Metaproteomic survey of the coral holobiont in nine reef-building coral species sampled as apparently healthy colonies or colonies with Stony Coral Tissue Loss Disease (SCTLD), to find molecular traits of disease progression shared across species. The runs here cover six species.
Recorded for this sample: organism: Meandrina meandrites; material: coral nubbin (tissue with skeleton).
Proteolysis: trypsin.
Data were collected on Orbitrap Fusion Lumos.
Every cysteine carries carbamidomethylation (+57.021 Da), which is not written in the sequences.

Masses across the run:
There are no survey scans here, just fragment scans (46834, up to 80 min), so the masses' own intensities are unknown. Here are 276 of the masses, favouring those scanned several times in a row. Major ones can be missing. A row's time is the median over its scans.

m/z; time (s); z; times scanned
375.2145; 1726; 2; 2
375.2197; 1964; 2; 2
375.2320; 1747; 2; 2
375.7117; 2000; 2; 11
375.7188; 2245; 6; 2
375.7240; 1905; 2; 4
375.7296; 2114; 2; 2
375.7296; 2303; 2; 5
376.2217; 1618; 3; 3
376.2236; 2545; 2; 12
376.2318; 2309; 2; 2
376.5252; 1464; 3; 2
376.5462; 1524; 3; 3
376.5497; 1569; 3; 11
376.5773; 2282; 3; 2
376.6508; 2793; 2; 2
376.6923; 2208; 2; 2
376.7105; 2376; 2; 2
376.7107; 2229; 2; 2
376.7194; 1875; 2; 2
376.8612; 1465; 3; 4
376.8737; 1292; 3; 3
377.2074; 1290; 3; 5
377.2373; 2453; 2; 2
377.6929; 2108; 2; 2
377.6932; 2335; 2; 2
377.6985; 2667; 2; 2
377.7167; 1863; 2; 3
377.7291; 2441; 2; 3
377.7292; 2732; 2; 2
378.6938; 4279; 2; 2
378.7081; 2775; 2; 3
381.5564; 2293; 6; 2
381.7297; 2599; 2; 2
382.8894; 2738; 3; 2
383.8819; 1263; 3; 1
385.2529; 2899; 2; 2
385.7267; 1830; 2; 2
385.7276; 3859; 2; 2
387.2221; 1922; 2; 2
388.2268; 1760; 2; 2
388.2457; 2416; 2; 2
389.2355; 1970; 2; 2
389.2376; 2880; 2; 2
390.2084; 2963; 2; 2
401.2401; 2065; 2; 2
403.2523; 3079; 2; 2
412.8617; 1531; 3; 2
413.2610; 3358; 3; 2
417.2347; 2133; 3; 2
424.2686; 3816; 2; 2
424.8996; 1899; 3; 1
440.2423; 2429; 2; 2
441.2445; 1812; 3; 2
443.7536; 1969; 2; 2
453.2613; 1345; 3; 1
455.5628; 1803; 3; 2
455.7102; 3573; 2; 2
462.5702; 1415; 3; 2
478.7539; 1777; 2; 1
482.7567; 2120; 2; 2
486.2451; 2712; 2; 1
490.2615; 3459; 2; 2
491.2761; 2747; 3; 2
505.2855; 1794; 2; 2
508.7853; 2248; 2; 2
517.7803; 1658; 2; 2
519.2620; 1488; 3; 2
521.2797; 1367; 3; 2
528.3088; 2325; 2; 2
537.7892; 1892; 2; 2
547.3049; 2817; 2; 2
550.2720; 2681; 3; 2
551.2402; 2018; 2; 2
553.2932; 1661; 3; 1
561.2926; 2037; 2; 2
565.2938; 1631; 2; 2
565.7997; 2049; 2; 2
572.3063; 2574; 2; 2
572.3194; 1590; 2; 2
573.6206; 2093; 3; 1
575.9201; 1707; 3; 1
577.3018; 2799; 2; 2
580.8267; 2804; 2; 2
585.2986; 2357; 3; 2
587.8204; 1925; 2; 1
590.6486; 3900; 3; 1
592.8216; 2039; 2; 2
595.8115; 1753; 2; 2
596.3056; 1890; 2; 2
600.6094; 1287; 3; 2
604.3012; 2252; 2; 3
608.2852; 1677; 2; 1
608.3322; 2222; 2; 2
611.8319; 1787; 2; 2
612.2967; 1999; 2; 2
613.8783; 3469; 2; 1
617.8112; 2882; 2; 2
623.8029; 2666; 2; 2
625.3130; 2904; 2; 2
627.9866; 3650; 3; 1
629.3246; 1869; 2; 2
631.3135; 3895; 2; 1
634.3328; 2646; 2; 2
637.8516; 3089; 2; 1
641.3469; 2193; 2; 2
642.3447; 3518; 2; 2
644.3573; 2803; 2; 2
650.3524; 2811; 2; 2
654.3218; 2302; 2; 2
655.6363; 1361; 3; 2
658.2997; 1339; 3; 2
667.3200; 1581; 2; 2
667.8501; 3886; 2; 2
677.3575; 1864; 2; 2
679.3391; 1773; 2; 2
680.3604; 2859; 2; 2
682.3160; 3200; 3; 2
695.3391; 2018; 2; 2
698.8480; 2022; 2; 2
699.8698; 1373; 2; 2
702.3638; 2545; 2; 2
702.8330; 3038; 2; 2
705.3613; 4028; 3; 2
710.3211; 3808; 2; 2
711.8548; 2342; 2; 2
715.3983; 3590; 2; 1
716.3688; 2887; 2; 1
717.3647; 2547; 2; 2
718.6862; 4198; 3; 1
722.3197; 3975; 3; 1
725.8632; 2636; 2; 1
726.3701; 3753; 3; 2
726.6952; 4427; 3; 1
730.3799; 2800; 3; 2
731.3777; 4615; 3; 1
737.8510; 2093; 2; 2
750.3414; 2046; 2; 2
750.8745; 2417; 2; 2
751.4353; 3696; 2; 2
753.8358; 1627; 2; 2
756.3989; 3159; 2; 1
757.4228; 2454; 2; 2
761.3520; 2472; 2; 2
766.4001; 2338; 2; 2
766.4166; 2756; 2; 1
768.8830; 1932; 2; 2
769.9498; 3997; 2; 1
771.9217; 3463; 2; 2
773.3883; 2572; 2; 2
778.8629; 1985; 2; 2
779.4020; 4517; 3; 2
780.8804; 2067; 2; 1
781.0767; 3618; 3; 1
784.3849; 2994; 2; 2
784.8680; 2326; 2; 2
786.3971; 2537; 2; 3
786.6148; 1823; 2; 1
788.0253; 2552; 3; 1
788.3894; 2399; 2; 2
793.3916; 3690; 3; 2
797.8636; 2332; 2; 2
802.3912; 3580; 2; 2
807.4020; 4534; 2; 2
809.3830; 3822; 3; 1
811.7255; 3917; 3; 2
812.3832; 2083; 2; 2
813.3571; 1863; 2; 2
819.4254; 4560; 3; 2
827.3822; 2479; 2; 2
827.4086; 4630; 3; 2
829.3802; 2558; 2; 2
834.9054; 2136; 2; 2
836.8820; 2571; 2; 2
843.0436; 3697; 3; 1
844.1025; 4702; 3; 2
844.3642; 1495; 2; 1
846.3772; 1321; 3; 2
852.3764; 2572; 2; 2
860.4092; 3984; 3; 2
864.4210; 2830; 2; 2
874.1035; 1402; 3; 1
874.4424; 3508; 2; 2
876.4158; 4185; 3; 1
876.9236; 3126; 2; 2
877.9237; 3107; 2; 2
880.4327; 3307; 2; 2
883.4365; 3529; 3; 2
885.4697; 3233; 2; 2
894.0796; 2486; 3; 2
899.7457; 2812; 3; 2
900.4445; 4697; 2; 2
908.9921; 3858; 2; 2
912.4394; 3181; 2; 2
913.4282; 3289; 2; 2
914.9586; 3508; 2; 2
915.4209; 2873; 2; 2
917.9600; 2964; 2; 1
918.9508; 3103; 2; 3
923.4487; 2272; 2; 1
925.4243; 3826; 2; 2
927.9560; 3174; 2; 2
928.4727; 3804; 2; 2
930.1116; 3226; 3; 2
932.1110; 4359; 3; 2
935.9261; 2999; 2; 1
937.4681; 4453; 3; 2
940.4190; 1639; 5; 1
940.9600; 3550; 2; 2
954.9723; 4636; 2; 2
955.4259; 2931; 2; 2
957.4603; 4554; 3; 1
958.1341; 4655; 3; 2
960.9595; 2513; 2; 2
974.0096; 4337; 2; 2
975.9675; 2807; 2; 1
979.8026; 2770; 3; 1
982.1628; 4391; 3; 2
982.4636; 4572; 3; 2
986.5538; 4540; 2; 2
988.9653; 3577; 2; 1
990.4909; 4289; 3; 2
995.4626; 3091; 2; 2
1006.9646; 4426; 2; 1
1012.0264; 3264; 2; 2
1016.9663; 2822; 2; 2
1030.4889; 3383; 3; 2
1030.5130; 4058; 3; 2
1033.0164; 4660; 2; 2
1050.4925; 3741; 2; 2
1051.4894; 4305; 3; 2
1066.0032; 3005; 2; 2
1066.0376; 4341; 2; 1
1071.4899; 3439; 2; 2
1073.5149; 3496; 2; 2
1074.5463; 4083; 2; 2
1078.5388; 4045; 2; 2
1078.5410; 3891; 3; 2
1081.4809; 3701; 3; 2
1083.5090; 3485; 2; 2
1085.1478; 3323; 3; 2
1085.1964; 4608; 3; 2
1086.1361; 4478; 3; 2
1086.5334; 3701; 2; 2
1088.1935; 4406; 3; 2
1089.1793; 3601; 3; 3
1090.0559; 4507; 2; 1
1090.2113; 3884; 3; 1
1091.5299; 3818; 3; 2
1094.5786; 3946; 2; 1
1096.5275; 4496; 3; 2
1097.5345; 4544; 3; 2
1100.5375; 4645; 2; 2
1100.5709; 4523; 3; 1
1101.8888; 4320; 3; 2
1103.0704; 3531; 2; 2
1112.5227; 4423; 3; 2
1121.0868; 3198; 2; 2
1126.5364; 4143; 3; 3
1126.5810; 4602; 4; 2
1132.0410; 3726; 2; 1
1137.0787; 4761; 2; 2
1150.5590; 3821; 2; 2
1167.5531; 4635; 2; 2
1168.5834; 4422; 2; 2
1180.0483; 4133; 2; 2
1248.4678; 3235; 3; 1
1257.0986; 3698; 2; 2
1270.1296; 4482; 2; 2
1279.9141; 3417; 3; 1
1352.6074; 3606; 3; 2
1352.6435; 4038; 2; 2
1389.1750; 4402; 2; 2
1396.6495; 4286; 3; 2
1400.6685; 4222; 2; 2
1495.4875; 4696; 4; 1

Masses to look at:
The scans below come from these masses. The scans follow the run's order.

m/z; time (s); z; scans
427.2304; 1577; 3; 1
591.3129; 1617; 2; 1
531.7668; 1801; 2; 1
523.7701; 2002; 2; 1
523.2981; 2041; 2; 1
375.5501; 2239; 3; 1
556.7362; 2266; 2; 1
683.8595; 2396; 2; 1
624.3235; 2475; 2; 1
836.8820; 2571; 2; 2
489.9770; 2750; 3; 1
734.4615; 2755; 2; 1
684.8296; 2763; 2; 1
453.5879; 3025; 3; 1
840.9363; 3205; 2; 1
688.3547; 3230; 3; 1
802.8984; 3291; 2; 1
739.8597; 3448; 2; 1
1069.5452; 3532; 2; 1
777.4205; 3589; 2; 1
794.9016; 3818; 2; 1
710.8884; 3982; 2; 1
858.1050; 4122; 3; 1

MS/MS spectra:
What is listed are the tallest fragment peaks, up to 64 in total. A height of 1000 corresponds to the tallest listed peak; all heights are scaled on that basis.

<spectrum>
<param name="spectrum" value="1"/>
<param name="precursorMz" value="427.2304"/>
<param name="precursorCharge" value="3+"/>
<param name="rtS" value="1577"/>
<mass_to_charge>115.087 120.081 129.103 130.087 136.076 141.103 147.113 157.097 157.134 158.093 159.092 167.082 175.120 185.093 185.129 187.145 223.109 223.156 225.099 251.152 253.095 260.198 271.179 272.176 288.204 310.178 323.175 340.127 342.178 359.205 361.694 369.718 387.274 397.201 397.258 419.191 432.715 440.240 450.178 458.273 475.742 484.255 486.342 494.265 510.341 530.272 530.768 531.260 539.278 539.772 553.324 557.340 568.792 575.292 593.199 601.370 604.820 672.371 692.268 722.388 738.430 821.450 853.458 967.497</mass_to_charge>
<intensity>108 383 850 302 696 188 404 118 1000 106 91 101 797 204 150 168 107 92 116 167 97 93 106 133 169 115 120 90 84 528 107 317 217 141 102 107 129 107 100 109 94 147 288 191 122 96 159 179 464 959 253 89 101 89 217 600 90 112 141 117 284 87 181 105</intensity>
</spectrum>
Candidate: ALQNN[Deamidated]HDVVLR - 90% or ALQN[Deamidated]NHDVVLR - 10%
The peaks do not settle the modification site.
Ions assigned (first sequence): y1 = 175.12 | y2 = 288.20 | y3 = 387.27 | y4 = 486.34 | y5 = 601.37 | y6 = 738.43 | y6++ = 369.72 | y7 = 853.46 | y8 = 967.50 | y8++ = 484.26 | y10++ = 604.82 | b2 = 185.13 | y1-NH3 = 158.09 | y2-NH3 = 271.18 | y8-NH3++ = 475.74 | y9-H2O++ = 539.28 | y9-NH3++ = 539.77 | a2 = 157.13 | int. N[Deamidated]H-CO = 225.10 | int. N[Deamidated]H = 253.10

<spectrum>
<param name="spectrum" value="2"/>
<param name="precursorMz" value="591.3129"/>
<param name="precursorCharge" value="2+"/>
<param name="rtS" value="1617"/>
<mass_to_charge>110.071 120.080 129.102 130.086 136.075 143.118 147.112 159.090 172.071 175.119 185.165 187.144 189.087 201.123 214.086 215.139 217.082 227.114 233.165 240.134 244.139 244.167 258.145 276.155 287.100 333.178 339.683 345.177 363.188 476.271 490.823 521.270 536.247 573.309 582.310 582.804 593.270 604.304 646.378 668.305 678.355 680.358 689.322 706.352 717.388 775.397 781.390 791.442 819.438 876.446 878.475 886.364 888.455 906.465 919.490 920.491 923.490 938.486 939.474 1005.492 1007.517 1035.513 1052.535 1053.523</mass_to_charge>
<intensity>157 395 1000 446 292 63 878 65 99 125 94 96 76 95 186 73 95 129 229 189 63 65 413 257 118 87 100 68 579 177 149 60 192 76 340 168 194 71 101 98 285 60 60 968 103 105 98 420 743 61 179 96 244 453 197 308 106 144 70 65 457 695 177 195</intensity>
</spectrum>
Candidate: KRYEELSEK - 85%
Ions assigned: y1 = 147.11 | y2 = 276.16 | y3 = 363.19 | y4 = 476.27 | y8 = 1053.52 | b5 = 706.35 | b6 = 819.44 | b7 = 906.47 | b8 = 1035.51 | y1-H2O = 129.10 | y1-NH3 = 130.09 | y2-H2O = 258.15 | y3-H2O = 345.18 | b5-NH3 = 689.32 | b7-H2O = 888.46 | a5 = 678.36 | a6 = 791.44 | a7 = 878.48 | a8 = 1007.52 | precursor-H2O++ = 582.31 | precursor-NH3++ = 582.80 | int. SE-CO = 189.09 | int. LS = 201.12 | int. SE = 217.08 | immonium Y = 136.08

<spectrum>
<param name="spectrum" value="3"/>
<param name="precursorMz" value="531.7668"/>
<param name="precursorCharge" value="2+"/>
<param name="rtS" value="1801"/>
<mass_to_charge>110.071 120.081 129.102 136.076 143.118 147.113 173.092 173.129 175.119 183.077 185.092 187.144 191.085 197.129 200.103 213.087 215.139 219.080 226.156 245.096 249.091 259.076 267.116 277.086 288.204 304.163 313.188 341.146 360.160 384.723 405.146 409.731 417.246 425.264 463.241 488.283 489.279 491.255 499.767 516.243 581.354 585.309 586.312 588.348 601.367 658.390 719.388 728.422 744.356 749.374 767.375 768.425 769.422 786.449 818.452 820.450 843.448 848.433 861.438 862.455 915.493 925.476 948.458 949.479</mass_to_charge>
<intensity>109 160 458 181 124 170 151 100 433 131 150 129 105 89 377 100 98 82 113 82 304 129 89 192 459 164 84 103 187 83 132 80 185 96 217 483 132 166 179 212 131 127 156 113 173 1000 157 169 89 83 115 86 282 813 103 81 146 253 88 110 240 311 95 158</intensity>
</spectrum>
Candidate: M[Oxidation]EQGLAELR - 99%
Ions assigned: y1 = 175.12 | y2 = 288.20 | y3 = 417.25 | y4 = 488.28 | y5 = 601.37 | y6 = 658.39 | y7 = 786.45 | y8 = 915.49 | b2 = 277.09 | b3 = 405.15 | y7-NH3 = 769.42 | y7-H2O++ = 384.72 | b2-CH4SO = 213.09 | b2-H2O = 259.08 | b3-CH4SO = 341.15 | a2 = 249.09 | precursor-CH4SO++ = 499.77

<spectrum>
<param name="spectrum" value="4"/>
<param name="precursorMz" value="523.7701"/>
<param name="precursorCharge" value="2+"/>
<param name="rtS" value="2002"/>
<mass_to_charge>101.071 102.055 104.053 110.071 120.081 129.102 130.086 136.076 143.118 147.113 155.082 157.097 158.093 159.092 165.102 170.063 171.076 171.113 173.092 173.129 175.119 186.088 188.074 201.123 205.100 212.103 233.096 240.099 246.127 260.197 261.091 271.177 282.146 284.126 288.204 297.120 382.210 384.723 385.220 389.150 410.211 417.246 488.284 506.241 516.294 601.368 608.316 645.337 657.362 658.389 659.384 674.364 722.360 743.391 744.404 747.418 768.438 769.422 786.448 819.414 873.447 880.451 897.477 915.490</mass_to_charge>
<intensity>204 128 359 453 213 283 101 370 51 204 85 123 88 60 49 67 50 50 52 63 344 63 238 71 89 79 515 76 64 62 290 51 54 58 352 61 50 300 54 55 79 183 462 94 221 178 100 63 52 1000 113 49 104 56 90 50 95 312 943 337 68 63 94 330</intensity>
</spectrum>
Compared with scan 3, this peptide measures about 15.99 Da lighter. The peaks in common include that scan's y1, y2, y3, y4, y5, y6, y7 and y8. Shifted by that mass: that scan's b2 to 261.09, b3 to 389.15.
Candidate: MEQGLAELR - 99%
Ions assigned: y1 = 175.12 | y2 = 288.20 | y3 = 417.25 | y4 = 488.28 | y5 = 601.37 | y6 = 658.39 | y7 = 786.45 | y8 = 915.49 | b2 = 261.09 | b3 = 389.15 | y1-NH3 = 158.09 | y2-NH3 = 271.18 | y7-H2O = 768.44 | y7-NH3 = 769.42 | y7-H2O++ = 384.72 | y8-H2O = 897.48 | a2 = 233.10 | int. GL-CO = 143.12 | int. GL = 171.11 | int. QG = 186.09 | immonium Q = 101.07 | immonium E = 102.06 | immonium M = 104.05

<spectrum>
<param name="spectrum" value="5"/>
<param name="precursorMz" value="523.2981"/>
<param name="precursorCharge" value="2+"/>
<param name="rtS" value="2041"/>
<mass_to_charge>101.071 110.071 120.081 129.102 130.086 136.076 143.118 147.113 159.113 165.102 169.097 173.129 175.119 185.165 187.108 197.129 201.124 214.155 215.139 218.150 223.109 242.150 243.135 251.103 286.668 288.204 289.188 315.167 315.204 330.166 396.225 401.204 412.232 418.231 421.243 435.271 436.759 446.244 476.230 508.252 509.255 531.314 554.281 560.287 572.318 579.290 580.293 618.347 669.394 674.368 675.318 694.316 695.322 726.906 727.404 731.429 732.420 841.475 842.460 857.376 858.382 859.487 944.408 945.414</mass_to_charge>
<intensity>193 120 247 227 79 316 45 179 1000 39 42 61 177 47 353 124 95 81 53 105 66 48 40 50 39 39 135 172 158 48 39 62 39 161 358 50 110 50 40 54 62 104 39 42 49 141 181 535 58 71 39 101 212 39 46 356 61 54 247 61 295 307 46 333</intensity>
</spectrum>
Candidate: SVQISLEAAK - 99%
Ions assigned: y1 = 147.11 | y2 = 218.15 | y3 = 289.19 | y4 = 418.23 | y5 = 531.31 | y6 = 618.35 | y7 = 731.43 | y8 = 859.49 | b2 = 187.11 | b3 = 315.17 | y1-H2O = 129.10 | y1-NH3 = 130.09 | y2-NH3 = 201.12 | y4-NH3 = 401.20 | y8-H2O = 841.48 | y8-NH3 = 842.46 | y8-H2O++ = 421.24 | b2-H2O = 169.10 | a2 = 159.11 | int. QI-CO = 214.16 | int. LE-CO = 215.14 | int. QI = 242.15 | int. LE = 243.14 | int. SLE = 330.17 | immonium Q = 101.07

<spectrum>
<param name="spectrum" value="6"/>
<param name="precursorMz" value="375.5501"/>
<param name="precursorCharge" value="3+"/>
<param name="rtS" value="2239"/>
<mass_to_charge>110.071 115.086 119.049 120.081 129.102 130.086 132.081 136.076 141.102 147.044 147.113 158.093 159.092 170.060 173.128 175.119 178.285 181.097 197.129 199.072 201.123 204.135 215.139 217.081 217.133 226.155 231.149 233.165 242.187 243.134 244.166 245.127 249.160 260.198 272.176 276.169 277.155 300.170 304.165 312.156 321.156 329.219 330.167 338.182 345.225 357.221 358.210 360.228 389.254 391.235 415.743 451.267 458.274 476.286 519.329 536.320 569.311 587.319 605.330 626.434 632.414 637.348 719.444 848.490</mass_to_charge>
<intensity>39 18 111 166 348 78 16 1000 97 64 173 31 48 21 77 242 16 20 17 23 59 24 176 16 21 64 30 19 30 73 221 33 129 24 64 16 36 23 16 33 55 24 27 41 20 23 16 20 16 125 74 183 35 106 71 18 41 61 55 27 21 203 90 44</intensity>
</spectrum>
Candidate: YLESIKFPK - 99%
Ions assigned: y1 = 147.11 | y2 = 244.17 | y3 = 391.24 | y4 = 519.33 | y5 = 632.41 | y6 = 719.44 | y6++ = 360.23 | y7 = 848.49 | b2 = 277.16 | y1-H2O = 129.10 | y1-NH3 = 130.09 | y2-H2O = 226.16 | y7-H2O++ = 415.74 | a2 = 249.16 | int. SI-CO = 173.13 | int. ES-H2O = 199.07 | int. SI = 201.12 | int. LE-CO = 215.14 | int. ES = 217.08 | int. FP-CO = 217.13 | int. IK = 242.19 | int. LE = 243.13 | int. FP = 245.13 | int. KF = 276.17 | int. LES-H2O = 312.16 | int. SIK = 329.22 | int. LES = 330.17 | int. IKF = 389.25 | int. SIKF = 476.29 | immonium F = 120.08 | immonium Y = 136.08

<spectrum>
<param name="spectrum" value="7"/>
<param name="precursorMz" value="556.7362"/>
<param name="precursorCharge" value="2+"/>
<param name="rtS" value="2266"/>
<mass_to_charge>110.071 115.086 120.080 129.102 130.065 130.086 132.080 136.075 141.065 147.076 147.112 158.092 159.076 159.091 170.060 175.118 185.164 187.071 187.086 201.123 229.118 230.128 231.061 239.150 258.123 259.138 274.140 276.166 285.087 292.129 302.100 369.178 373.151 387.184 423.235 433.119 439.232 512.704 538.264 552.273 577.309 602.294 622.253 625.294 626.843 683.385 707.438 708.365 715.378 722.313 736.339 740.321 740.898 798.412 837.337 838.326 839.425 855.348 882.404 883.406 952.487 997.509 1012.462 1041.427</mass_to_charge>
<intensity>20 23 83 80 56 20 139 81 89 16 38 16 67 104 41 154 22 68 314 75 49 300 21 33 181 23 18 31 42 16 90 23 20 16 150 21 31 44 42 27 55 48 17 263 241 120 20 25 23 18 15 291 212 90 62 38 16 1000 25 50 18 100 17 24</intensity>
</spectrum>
Candidate: AWDDSDFTR - 99%
Ions assigned: y1 = 175.12 | y2 = 276.17 | y3 = 423.24 | y4 = 538.26 | y5 = 625.29 | y6 = 740.32 | y7 = 855.35 | y8 = 1041.43 | b2 = 258.12 | b3 = 373.15 | y1-NH3 = 158.09 | y2-NH3 = 259.14 | y6-H2O = 722.31 | y7-H2O = 837.34 | y7-NH3 = 838.33 | y8-NH3++ = 512.70 | a2 = 230.13 | int. DD = 231.06 | int. DDSD = 433.12 | immonium F = 120.08 | immonium W = 159.09

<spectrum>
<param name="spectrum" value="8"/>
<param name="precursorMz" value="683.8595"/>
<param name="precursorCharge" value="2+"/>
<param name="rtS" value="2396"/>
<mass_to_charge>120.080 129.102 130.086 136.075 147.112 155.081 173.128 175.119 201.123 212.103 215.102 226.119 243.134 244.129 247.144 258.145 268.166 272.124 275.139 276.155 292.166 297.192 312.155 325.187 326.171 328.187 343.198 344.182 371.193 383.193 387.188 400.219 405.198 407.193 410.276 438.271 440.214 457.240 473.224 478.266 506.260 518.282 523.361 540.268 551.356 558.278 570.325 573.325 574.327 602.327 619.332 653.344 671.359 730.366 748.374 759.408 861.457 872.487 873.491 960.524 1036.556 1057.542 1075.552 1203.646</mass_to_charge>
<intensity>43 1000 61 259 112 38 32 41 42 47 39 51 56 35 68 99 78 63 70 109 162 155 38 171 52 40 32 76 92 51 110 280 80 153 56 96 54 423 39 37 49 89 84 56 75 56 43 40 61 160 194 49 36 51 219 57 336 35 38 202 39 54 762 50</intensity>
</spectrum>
Candidate: YKDVLETLEEK - 99%
Ions assigned: y1 = 147.11 | y2 = 276.16 | y3 = 405.20 | y4 = 518.28 | y5 = 619.33 | y7 = 861.46 | y8 = 960.52 | y9 = 1075.55 | y10 = 1203.65 | y10++ = 602.33 | b2 = 292.17 | b3 = 407.19 | b4 = 506.26 | y1-H2O = 129.10 | y1-NH3 = 130.09 | y2-H2O = 258.15 | y3-H2O = 387.19 | y9-H2O = 1057.54 | b2-NH3 = 275.14 | a4 = 478.27 | int. DV = 215.10 | int. LE = 243.13 | int. KD = 244.13 | int. LET-H2O = 326.17 | int. DVL = 328.19 | int. KDV = 343.20 | int. LET = 344.18 | int. ETLE = 473.22 | immonium Y = 136.08

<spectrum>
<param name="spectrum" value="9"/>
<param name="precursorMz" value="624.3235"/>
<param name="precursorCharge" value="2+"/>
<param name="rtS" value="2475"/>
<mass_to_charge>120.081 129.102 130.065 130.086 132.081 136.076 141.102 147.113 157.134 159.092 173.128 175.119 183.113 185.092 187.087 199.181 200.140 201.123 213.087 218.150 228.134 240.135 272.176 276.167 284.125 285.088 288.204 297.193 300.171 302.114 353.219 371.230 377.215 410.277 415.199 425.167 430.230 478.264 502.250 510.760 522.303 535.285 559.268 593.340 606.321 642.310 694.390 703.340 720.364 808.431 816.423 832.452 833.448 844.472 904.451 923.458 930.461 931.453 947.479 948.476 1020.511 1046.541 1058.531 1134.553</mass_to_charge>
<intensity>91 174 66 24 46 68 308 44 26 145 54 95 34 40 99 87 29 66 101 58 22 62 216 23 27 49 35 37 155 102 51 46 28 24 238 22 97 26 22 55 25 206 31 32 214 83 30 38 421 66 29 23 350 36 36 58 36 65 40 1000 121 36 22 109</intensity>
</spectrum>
Candidate: LWDLNAGTTTR - 99%
Ions assigned: y1 = 175.12 | y2 = 276.17 | y3 = 377.22 | y4 = 478.26 | y5 = 535.29 | y6 = 606.32 | y7 = 720.36 | y8 = 833.45 | y9 = 948.48 | y10 = 1134.55 | b2 = 300.17 | b3 = 415.20 | y7-NH3 = 703.34 | y8-NH3 = 816.42 | y9-H2O = 930.46 | y9-NH3 = 931.45 | y10-NH3++ = 559.27 | a2 = 272.18 | int. LN-CO = 200.14 | int. LN = 228.13 | int. WD = 302.11 | immonium W = 159.09

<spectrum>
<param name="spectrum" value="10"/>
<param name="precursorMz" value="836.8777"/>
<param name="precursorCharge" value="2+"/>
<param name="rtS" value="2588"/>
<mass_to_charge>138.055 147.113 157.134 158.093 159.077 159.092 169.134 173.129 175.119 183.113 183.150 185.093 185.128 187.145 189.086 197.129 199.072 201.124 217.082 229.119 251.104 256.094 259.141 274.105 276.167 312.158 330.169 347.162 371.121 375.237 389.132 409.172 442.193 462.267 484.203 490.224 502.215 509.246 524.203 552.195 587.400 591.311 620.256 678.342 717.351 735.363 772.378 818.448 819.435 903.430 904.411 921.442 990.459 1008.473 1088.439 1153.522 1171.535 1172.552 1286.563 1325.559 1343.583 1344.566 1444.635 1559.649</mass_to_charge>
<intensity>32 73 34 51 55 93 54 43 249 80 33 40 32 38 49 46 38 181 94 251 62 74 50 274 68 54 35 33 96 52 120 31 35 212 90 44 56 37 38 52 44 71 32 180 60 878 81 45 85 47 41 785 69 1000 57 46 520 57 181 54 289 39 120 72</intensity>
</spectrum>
Candidate: LDTGN[Deamidated]YSWGSESVTR - 99%
Ions assigned: y1 = 175.12 | y2 = 276.17 | y3 = 375.24 | y4 = 462.27 | y5 = 591.31 | y6 = 678.34 | y7 = 735.36 | y8 = 921.44 | y9 = 1008.47 | y10 = 1171.54 | y11 = 1286.56 | y12 = 1343.58 | y13 = 1444.64 | y14 = 1559.65 | b2 = 229.12 | b3 = 330.17 | b5 = 502.22 | y1-NH3 = 158.09 | y2-NH3 = 259.14 | y7-H2O = 717.35 | y8-H2O = 903.43 | y8-NH3 = 904.41 | y9-H2O = 990.46 | y10-H2O = 1153.52 | b3-H2O = 312.16 | b5-H2O = 484.20 | a2 = 201.12 | int. TG = 159.08 | int. DT-CO = 189.09 | int. DT-H2O = 199.07 | int. DT = 217.08 | int. YS = 251.10 | int. DTG-H2O = 256.09 | int. DTG = 274.11 | int. DTGN[Deamidated] = 389.13 | immonium W = 159.09

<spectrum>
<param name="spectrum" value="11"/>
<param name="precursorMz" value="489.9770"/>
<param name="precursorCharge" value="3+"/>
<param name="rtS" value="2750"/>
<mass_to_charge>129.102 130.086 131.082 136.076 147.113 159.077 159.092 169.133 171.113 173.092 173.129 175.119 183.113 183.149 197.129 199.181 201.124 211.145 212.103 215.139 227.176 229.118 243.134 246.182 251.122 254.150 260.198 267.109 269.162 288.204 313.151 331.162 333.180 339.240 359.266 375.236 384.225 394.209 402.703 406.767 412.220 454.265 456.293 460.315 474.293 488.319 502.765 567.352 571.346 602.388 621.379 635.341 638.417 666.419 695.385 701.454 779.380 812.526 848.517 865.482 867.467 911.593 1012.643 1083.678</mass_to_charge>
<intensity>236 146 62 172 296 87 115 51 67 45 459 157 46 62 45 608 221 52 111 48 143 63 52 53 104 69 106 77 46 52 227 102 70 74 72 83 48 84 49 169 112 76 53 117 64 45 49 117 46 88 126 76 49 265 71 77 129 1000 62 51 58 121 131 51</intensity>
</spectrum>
Candidate: LLGTATVPLKDLVK - 99%
Ions assigned: y1 = 147.11 | y2 = 246.18 | y3 = 359.27 | y4 = 474.29 | y5 = 602.39 | y7 = 812.53 | y7++ = 406.77 | y8 = 911.59 | y9 = 1012.64 | y10 = 1083.68 | y12++ = 621.38 | b2 = 227.18 | y1-H2O = 129.10 | y1-NH3 = 130.09 | a2 = 199.18 | int. GT-CO = 131.08 | int. GT = 159.08 | int. VP-CO = 169.13 | int. LG = 171.11 | int. TA = 173.09 | int. TV-CO = 173.13 | int. TV-H2O = 183.11 | int. PL-CO = 183.15 | int. VP = 197.13 | int. TV = 201.12 | int. PL = 211.15 | int. DL = 229.12 | int. GTAT = 331.16 | int. PLK = 339.24 | int. PLKD = 454.27 | int. PLKDL = 567.35 | int. PLKDLV = 666.42

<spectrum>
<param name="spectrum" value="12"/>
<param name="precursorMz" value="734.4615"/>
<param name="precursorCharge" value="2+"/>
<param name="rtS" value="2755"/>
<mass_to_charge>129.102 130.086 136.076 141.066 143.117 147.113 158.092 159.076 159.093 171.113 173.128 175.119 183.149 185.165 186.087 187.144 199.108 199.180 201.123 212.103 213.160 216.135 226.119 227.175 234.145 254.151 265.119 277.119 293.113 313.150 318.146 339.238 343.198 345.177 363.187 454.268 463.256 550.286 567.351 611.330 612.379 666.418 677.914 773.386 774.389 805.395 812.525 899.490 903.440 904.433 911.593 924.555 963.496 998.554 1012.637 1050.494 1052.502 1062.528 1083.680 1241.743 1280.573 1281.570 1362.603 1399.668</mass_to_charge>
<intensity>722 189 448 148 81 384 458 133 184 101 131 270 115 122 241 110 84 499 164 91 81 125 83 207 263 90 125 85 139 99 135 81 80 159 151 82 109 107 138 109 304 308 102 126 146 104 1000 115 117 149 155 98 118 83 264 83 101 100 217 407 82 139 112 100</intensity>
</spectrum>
The same neutral mass as scan 11, in a different charge state and at about the same time. The peaks in common include scan 11's b2, y1, y7, y8, y9 and y10.
Candidate: LLGTATVPLKDLVK - 99%
Ions assigned: y1 = 147.11 | y7 = 812.53 | y8 = 911.59 | y9 = 1012.64 | y10 = 1083.68 | y12 = 1241.74 | y13++ = 677.91 | b2 = 227.18 | y1-H2O = 129.10 | y1-NH3 = 130.09 | y12-H2O++ = 612.38 | a2 = 199.18 | int. PLK = 339.24 | int. LGTA = 343.20 | int. PLKD = 454.27 | int. PLKDL = 567.35 | int. PLKDLV = 666.42

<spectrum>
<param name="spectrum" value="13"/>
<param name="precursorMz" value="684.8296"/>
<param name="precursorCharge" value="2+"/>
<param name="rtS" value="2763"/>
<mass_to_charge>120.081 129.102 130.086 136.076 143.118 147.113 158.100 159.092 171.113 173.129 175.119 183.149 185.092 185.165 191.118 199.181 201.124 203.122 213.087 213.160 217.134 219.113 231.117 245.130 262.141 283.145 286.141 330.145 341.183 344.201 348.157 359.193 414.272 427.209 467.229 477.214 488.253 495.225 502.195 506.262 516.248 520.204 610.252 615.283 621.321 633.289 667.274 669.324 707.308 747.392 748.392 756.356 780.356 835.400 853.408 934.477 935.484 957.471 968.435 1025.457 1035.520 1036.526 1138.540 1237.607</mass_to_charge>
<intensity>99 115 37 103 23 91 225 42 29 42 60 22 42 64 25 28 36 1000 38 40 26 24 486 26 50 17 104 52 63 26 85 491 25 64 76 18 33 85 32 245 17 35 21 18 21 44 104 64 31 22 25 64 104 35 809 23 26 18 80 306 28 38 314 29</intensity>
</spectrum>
Candidate: MVIGDPSYFPDK - 99%
Ions assigned: y1 = 147.11 | y2 = 262.14 | y3 = 359.19 | y4 = 506.26 | y5 = 669.32 | y6 = 756.36 | y7 = 853.41 | y7++ = 427.21 | y8 = 968.44 | y9 = 1025.46 | y10 = 1138.54 | y11 = 1237.61 | b2 = 231.12 | b3 = 344.20 | b5 = 516.25 | y1-H2O = 129.10 | y1-NH3 = 130.09 | y3-H2O = 341.18 | y4-H2O = 488.25 | y7-H2O = 835.40 | a2 = 203.12 | int. IG-CO = 143.12 | int. IG = 171.11 | int. PS = 185.09 | int. VI-CO = 185.17 | int. DP = 213.09 | int. VI = 213.16 | int. FP-CO = 217.13 | int. FP = 245.13 | int. IGD = 286.14 | int. PSY-H2O = 330.15 | int. PSY = 348.16 | int. PSYF = 495.23 | int. PSYFPD = 707.31 | immonium F = 120.08 | immonium Y = 136.08

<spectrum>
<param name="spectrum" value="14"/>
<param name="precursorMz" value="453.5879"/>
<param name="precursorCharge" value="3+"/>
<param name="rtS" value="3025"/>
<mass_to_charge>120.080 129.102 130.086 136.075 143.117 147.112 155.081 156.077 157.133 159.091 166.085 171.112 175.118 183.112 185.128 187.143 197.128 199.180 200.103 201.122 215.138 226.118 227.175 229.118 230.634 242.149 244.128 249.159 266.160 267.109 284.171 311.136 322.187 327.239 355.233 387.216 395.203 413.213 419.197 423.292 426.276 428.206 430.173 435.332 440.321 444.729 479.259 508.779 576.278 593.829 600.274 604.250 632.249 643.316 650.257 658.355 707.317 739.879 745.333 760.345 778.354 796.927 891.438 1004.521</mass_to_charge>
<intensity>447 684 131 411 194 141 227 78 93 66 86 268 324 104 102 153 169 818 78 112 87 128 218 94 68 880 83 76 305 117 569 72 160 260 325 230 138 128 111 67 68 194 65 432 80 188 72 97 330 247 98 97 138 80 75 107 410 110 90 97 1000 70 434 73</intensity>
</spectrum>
Candidate: ILGALLAMYEHK - 99%
Ions assigned: y1 = 147.11 | y2 = 284.17 | y3 = 413.21 | y4 = 576.28 | y5 = 707.32 | y6 = 778.35 | y7 = 891.44 | y8 = 1004.52 | b2 = 227.18 | b4 = 355.23 | y1-H2O = 129.10 | y1-NH3 = 130.09 | y2-H2O = 266.16 | y3-H2O = 395.20 | y6-H2O = 760.35 | a2 = 199.18 | a4 = 327.24 | int. LGA = 242.15 | int. YEH = 430.17 | immonium Y = 136.08

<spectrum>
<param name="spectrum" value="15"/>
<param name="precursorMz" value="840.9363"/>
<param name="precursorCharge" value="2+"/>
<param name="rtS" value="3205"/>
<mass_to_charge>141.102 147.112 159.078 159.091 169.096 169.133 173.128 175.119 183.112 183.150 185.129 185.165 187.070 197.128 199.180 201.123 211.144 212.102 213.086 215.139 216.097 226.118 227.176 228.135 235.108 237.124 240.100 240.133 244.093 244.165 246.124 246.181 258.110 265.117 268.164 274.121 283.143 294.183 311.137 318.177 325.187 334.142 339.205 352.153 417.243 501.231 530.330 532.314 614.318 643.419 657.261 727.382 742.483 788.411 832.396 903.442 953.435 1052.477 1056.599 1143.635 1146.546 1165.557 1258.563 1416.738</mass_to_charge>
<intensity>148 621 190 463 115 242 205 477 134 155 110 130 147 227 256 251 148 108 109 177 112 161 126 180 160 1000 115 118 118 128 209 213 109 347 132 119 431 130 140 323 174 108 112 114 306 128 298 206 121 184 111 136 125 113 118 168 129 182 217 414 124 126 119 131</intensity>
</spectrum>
Candidate: TYSWSN[Deamidated]AQVILVGNK - 90% or TYSWSNAQ[Deamidated]VILVGNK - 10%
The peaks do not settle the modification site.
Ions assigned (first sequence): y1 = 147.11 | y3 = 318.18 | y4 = 417.24 | y5 = 530.33 | y6 = 643.42 | y7 = 742.48 | y10 = 1056.60 | y11 = 1143.64 | y13 = 1416.74 | b2 = 265.12 | b3 = 352.15 | b3-H2O = 334.14 | a2 = 237.12 | immonium W = 159.09

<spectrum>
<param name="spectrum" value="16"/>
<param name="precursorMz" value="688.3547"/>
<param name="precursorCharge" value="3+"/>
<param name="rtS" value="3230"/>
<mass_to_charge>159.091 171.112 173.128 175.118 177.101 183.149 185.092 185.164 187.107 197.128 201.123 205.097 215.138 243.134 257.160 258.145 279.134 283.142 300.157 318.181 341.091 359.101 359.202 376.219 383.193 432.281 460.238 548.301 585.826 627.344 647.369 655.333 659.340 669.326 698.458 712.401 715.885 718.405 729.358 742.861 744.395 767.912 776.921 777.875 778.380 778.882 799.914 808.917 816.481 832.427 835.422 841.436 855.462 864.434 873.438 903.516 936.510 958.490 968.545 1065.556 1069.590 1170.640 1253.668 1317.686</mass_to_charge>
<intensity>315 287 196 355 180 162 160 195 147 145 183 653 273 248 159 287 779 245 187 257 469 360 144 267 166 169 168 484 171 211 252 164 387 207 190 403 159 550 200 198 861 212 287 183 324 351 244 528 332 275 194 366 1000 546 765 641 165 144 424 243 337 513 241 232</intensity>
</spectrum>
Candidate: FGIEEGLM[Oxidation]TTIHAVTATQK - 99%
Ions assigned: y3 = 376.22 | y5 = 548.30 | y6 = 647.37 | y7 = 718.41 | y8 = 855.46 | y9 = 968.55 | y10 = 1069.59 | y11 = 1170.64 | y11++ = 585.83 | y12 = 1317.69 | y12++ = 659.34 | y13++ = 715.89 | y14++ = 744.40 | y16++ = 873.44 | y18++ = 958.49 | b2 = 205.10 | b3 = 318.18 | y2-H2O = 257.16 | y2-NH3 = 258.15 | y12-CH4SO++ = 627.34 | y14-CH4SO++ = 712.40 | y15-H2O++ = 799.91 | y16-CH4SO++ = 841.44 | y16-H2O++ = 864.43 | b16-H2O++ = 835.42 | a2 = 177.10 | int. GI = 171.11 | int. VT-CO = 173.13 | int. TI-H2O = 197.13 | int. VT = 201.12 | int. TI = 215.14 | int. IE = 243.13 | int. GIE = 300.16

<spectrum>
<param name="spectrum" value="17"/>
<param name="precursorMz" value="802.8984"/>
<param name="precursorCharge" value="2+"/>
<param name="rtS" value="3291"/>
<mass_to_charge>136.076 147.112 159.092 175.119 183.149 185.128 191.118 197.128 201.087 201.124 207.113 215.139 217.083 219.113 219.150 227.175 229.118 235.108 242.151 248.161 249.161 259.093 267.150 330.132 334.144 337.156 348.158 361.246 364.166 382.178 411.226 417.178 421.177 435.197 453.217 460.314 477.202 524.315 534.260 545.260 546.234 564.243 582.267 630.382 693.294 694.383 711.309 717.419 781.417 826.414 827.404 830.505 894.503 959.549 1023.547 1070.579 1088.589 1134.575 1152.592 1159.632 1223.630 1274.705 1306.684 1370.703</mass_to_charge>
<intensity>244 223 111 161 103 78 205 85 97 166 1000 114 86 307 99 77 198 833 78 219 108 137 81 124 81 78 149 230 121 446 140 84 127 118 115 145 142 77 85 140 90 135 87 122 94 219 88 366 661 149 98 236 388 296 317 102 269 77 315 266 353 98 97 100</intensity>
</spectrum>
Candidate: SFFAEEISSM[Oxidation]VLTK - 99%
Ions assigned: y1 = 147.11 | y2 = 248.16 | y3 = 361.25 | y4 = 460.31 | y6 = 694.38 | y7 = 781.42 | y8 = 894.50 | y9 = 1023.55 | y10 = 1152.59 | y11 = 1223.63 | y12 = 1370.70 | b2 = 235.11 | b3 = 382.18 | b4 = 453.22 | b5 = 582.27 | b6 = 711.31 | y6-CH4SO = 630.38 | y7-CH4SO = 717.42 | y8-CH4SO = 830.51 | y9-CH4SO = 959.55 | y10-CH4SO = 1088.59 | y10-H2O = 1134.58 | y11-CH4SO = 1159.63 | b3-H2O = 364.17 | b4-H2O = 435.20 | b5-H2O = 564.24 | b6-H2O = 693.29 | a2 = 207.11 | int. FA-CO = 191.12 | int. LT-H2O = 197.13 | int. AE = 201.09 | int. IS = 201.12 | int. LT = 215.14 | int. FA = 219.11 | int. EE = 259.09 | int. AEE = 330.13 | int. SM[Oxidation]V = 334.14 | int. FAE = 348.16 | int. SSM[Oxidation]V = 421.18 | int. FAEE = 477.20

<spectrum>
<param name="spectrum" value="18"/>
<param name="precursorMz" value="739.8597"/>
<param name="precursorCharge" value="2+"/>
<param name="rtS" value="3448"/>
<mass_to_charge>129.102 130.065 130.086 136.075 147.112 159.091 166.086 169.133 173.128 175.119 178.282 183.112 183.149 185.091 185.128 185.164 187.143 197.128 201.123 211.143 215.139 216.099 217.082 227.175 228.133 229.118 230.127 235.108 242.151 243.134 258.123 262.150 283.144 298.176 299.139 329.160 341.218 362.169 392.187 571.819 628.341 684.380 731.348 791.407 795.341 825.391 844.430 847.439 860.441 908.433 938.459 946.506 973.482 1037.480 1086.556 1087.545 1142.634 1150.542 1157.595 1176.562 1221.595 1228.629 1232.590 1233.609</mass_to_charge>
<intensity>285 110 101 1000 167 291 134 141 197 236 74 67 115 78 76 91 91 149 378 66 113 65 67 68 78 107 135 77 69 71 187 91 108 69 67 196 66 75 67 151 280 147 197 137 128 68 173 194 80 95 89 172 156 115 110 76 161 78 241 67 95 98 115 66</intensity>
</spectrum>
Candidate: WAALELWM[Oxidation]AESR - 98%
Ions assigned: y1 = 175.12 | y2 = 262.15 | y6 = 795.34 | y7 = 908.43 | y8 = 1037.48 | y9 = 1150.54 | y10 = 1221.60 | b2 = 258.12 | b3 = 329.16 | b6 = 684.38 | y7-CH4SO = 844.43 | y9-CH4SO = 1086.56 | y10-CH4SO = 1157.60 | y11-CH4SO = 1228.63 | a2 = 230.13 | precursor-NH3++ = 731.35 | immonium W = 159.09

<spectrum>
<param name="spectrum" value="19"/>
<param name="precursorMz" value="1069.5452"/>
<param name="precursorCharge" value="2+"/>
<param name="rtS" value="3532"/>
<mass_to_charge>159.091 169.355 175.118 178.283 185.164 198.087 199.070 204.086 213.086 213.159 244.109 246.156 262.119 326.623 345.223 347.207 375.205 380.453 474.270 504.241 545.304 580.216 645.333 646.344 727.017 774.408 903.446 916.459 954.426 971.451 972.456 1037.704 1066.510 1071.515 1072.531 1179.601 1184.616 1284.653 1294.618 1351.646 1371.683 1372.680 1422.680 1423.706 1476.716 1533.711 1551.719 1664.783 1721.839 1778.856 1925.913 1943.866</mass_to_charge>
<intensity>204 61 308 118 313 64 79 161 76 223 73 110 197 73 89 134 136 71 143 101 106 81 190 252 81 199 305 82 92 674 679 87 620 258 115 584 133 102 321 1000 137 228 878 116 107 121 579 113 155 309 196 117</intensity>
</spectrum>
Candidate: VIFGGLEAGDIYEQTAEVAR - 99%
Ions assigned: y1 = 175.12 | y2 = 246.16 | y3 = 345.22 | y5 = 545.30 | y6 = 646.34 | y7 = 774.41 | y8 = 903.45 | y9 = 1066.51 | y10 = 1179.60 | y11 = 1294.62 | y12 = 1351.65 | y13 = 1422.68 | y14 = 1551.72 | y16 = 1721.84 | y17 = 1778.86 | y18 = 1925.91 | b2 = 213.16 | b5 = 474.27 | y14-H2O = 1533.71 | a2 = 185.16 | int. FGG = 262.12

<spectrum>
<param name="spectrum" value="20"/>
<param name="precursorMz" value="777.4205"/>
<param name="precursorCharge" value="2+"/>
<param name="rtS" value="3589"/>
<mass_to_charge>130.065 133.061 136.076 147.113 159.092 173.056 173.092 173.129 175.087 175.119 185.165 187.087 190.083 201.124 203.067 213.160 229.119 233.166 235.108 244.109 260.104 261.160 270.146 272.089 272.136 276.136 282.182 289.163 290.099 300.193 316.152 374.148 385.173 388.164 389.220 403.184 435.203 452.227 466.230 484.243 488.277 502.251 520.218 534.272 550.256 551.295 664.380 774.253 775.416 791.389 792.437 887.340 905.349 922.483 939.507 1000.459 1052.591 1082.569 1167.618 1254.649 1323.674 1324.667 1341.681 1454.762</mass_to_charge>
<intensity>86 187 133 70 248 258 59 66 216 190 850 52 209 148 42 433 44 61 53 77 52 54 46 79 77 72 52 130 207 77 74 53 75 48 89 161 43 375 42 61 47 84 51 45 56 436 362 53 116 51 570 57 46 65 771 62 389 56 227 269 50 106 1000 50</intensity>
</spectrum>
Candidate: no reliable match

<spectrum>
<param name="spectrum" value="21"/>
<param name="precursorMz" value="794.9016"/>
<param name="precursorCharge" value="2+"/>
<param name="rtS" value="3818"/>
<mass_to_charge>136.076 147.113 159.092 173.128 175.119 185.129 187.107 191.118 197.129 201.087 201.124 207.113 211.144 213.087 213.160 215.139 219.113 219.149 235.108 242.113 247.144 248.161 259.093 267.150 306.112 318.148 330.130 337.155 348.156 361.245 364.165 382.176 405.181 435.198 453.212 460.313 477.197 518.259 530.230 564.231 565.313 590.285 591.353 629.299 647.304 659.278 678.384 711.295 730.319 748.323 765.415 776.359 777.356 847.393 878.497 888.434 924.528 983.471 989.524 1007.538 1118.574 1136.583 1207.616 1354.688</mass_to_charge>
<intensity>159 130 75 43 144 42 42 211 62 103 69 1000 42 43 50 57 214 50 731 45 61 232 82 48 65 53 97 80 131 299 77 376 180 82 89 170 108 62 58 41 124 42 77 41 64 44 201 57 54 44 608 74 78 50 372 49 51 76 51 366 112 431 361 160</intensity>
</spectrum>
Compared with scan 17, this peptide measures about 15.99 Da lighter. Recurring here: that scan's b2, b3, b4, b6, y1, y2, y3 and y4. Moved by the same mass: that scan's y6 to 678.38, y7 to 765.42, y8 to 878.50, y9 to 1007.54, y10 to 1136.58.
Candidate: SFFAEEISSMVLTK - 99%
Ions assigned: y1 = 147.11 | y2 = 248.16 | y3 = 361.25 | y4 = 460.31 | y5 = 591.35 | y6 = 678.38 | y7 = 765.42 | y8 = 878.50 | y9 = 1007.54 | y10 = 1136.58 | y11 = 1207.62 | y12 = 1354.69 | b2 = 235.11 | b3 = 382.18 | b4 = 453.21 | b6 = 711.30 | y9-H2O = 989.52 | y10-H2O = 1118.57 | b3-H2O = 364.17 | b4-H2O = 435.20 | a2 = 207.11 | int. IS-CO = 173.13 | int. FA-CO = 191.12 | int. LT-H2O = 197.13 | int. AE = 201.09 | int. IS = 201.12 | int. VL = 213.16 | int. LT = 215.14 | int. FA = 219.11 | int. EE = 259.09 | int. SSM = 306.11 | int. SMV = 318.15 | int. AEE = 330.13 | int. FAE = 348.16 | int. SSMV = 405.18 | int. FAEE = 477.20

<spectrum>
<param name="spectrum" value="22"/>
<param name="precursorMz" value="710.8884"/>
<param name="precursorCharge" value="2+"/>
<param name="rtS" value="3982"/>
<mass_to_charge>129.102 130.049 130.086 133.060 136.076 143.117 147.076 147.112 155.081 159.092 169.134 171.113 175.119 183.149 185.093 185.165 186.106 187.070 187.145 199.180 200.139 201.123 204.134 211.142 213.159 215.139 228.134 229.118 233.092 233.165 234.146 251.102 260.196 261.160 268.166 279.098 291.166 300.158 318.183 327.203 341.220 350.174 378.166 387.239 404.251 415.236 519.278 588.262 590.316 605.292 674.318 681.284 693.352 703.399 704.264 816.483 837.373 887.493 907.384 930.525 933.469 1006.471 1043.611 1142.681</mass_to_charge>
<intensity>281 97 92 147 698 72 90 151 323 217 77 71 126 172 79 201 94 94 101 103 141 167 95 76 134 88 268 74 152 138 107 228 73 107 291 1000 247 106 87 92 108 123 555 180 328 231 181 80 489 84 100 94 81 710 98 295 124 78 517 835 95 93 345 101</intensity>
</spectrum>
Candidate: YDVINIIADLGSK - 99%
Ions assigned: y1 = 147.11 | y2 = 234.15 | y3 = 291.17 | y4 = 404.25 | y5 = 519.28 | y6 = 590.32 | y7 = 703.40 | y8 = 816.48 | y9 = 930.53 | y10 = 1043.61 | y11 = 1142.68 | b2 = 279.10 | b3 = 378.17 | b5 = 605.29 | y1-H2O = 129.10 | y1-NH3 = 130.09 | b5-NH3 = 588.26 | a2 = 251.10 | a3 = 350.17 | int. LG-CO = 143.12 | int. LG = 171.11 | int. VI-CO = 185.17 | int. AD = 187.07 | int. IN-CO = 200.14 | int. DL-CO = 201.12 | int. VI = 213.16 | int. IN = 228.13 | int. DL = 229.12 | int. IAD = 300.16 | int. VIN = 327.20 | int. INI = 341.22 | immonium Y = 136.08

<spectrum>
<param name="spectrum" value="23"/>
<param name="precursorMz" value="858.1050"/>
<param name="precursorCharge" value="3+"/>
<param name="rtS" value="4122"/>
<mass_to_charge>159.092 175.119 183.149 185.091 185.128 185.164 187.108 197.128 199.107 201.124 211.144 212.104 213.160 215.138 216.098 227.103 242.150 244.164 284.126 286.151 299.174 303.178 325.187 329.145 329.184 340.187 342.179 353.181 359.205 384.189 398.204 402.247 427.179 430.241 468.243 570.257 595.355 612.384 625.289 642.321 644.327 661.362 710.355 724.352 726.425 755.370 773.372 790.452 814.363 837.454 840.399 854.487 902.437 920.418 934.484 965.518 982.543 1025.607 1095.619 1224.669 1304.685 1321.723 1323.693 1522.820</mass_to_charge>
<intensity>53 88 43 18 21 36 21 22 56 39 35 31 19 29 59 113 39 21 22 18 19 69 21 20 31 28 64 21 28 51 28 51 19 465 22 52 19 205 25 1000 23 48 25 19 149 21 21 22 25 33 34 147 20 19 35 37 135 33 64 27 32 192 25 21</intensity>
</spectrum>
Candidate: not identified

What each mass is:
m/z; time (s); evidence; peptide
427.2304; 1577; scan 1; ALQNN[Deamidated]HDVVLR (site uncertain)
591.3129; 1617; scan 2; KRYEELSEK
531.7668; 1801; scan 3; M[Oxidation]EQGLAELR
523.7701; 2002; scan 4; MEQGLAELR
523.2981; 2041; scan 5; SVQISLEAAK
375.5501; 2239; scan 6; YLESIKFPK
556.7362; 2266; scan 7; AWDDSDFTR
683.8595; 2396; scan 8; YKDVLETLEEK
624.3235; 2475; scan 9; LWDLNAGTTTR
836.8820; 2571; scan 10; LDTGN[Deamidated]YSWGSESVTR
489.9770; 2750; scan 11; LLGTATVPLKDLVK
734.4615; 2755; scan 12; LLGTATVPLKDLVK
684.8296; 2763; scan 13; MVIGDPSYFPDK
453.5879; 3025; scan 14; ILGALLAMYEHK
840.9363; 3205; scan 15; TYSWSN[Deamidated]AQVILVGNK (site uncertain)
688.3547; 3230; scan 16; FGIEEGLM[Oxidation]TTIHAVTATQK
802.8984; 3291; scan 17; SFFAEEISSM[Oxidation]VLTK
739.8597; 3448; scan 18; WAALELWM[Oxidation]AESR
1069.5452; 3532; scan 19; VIFGGLEAGDIYEQTAEVAR
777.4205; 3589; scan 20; unassigned
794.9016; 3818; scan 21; SFFAEEISSMVLTK
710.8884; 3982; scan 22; YDVINIIADLGSK
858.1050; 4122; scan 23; unassigned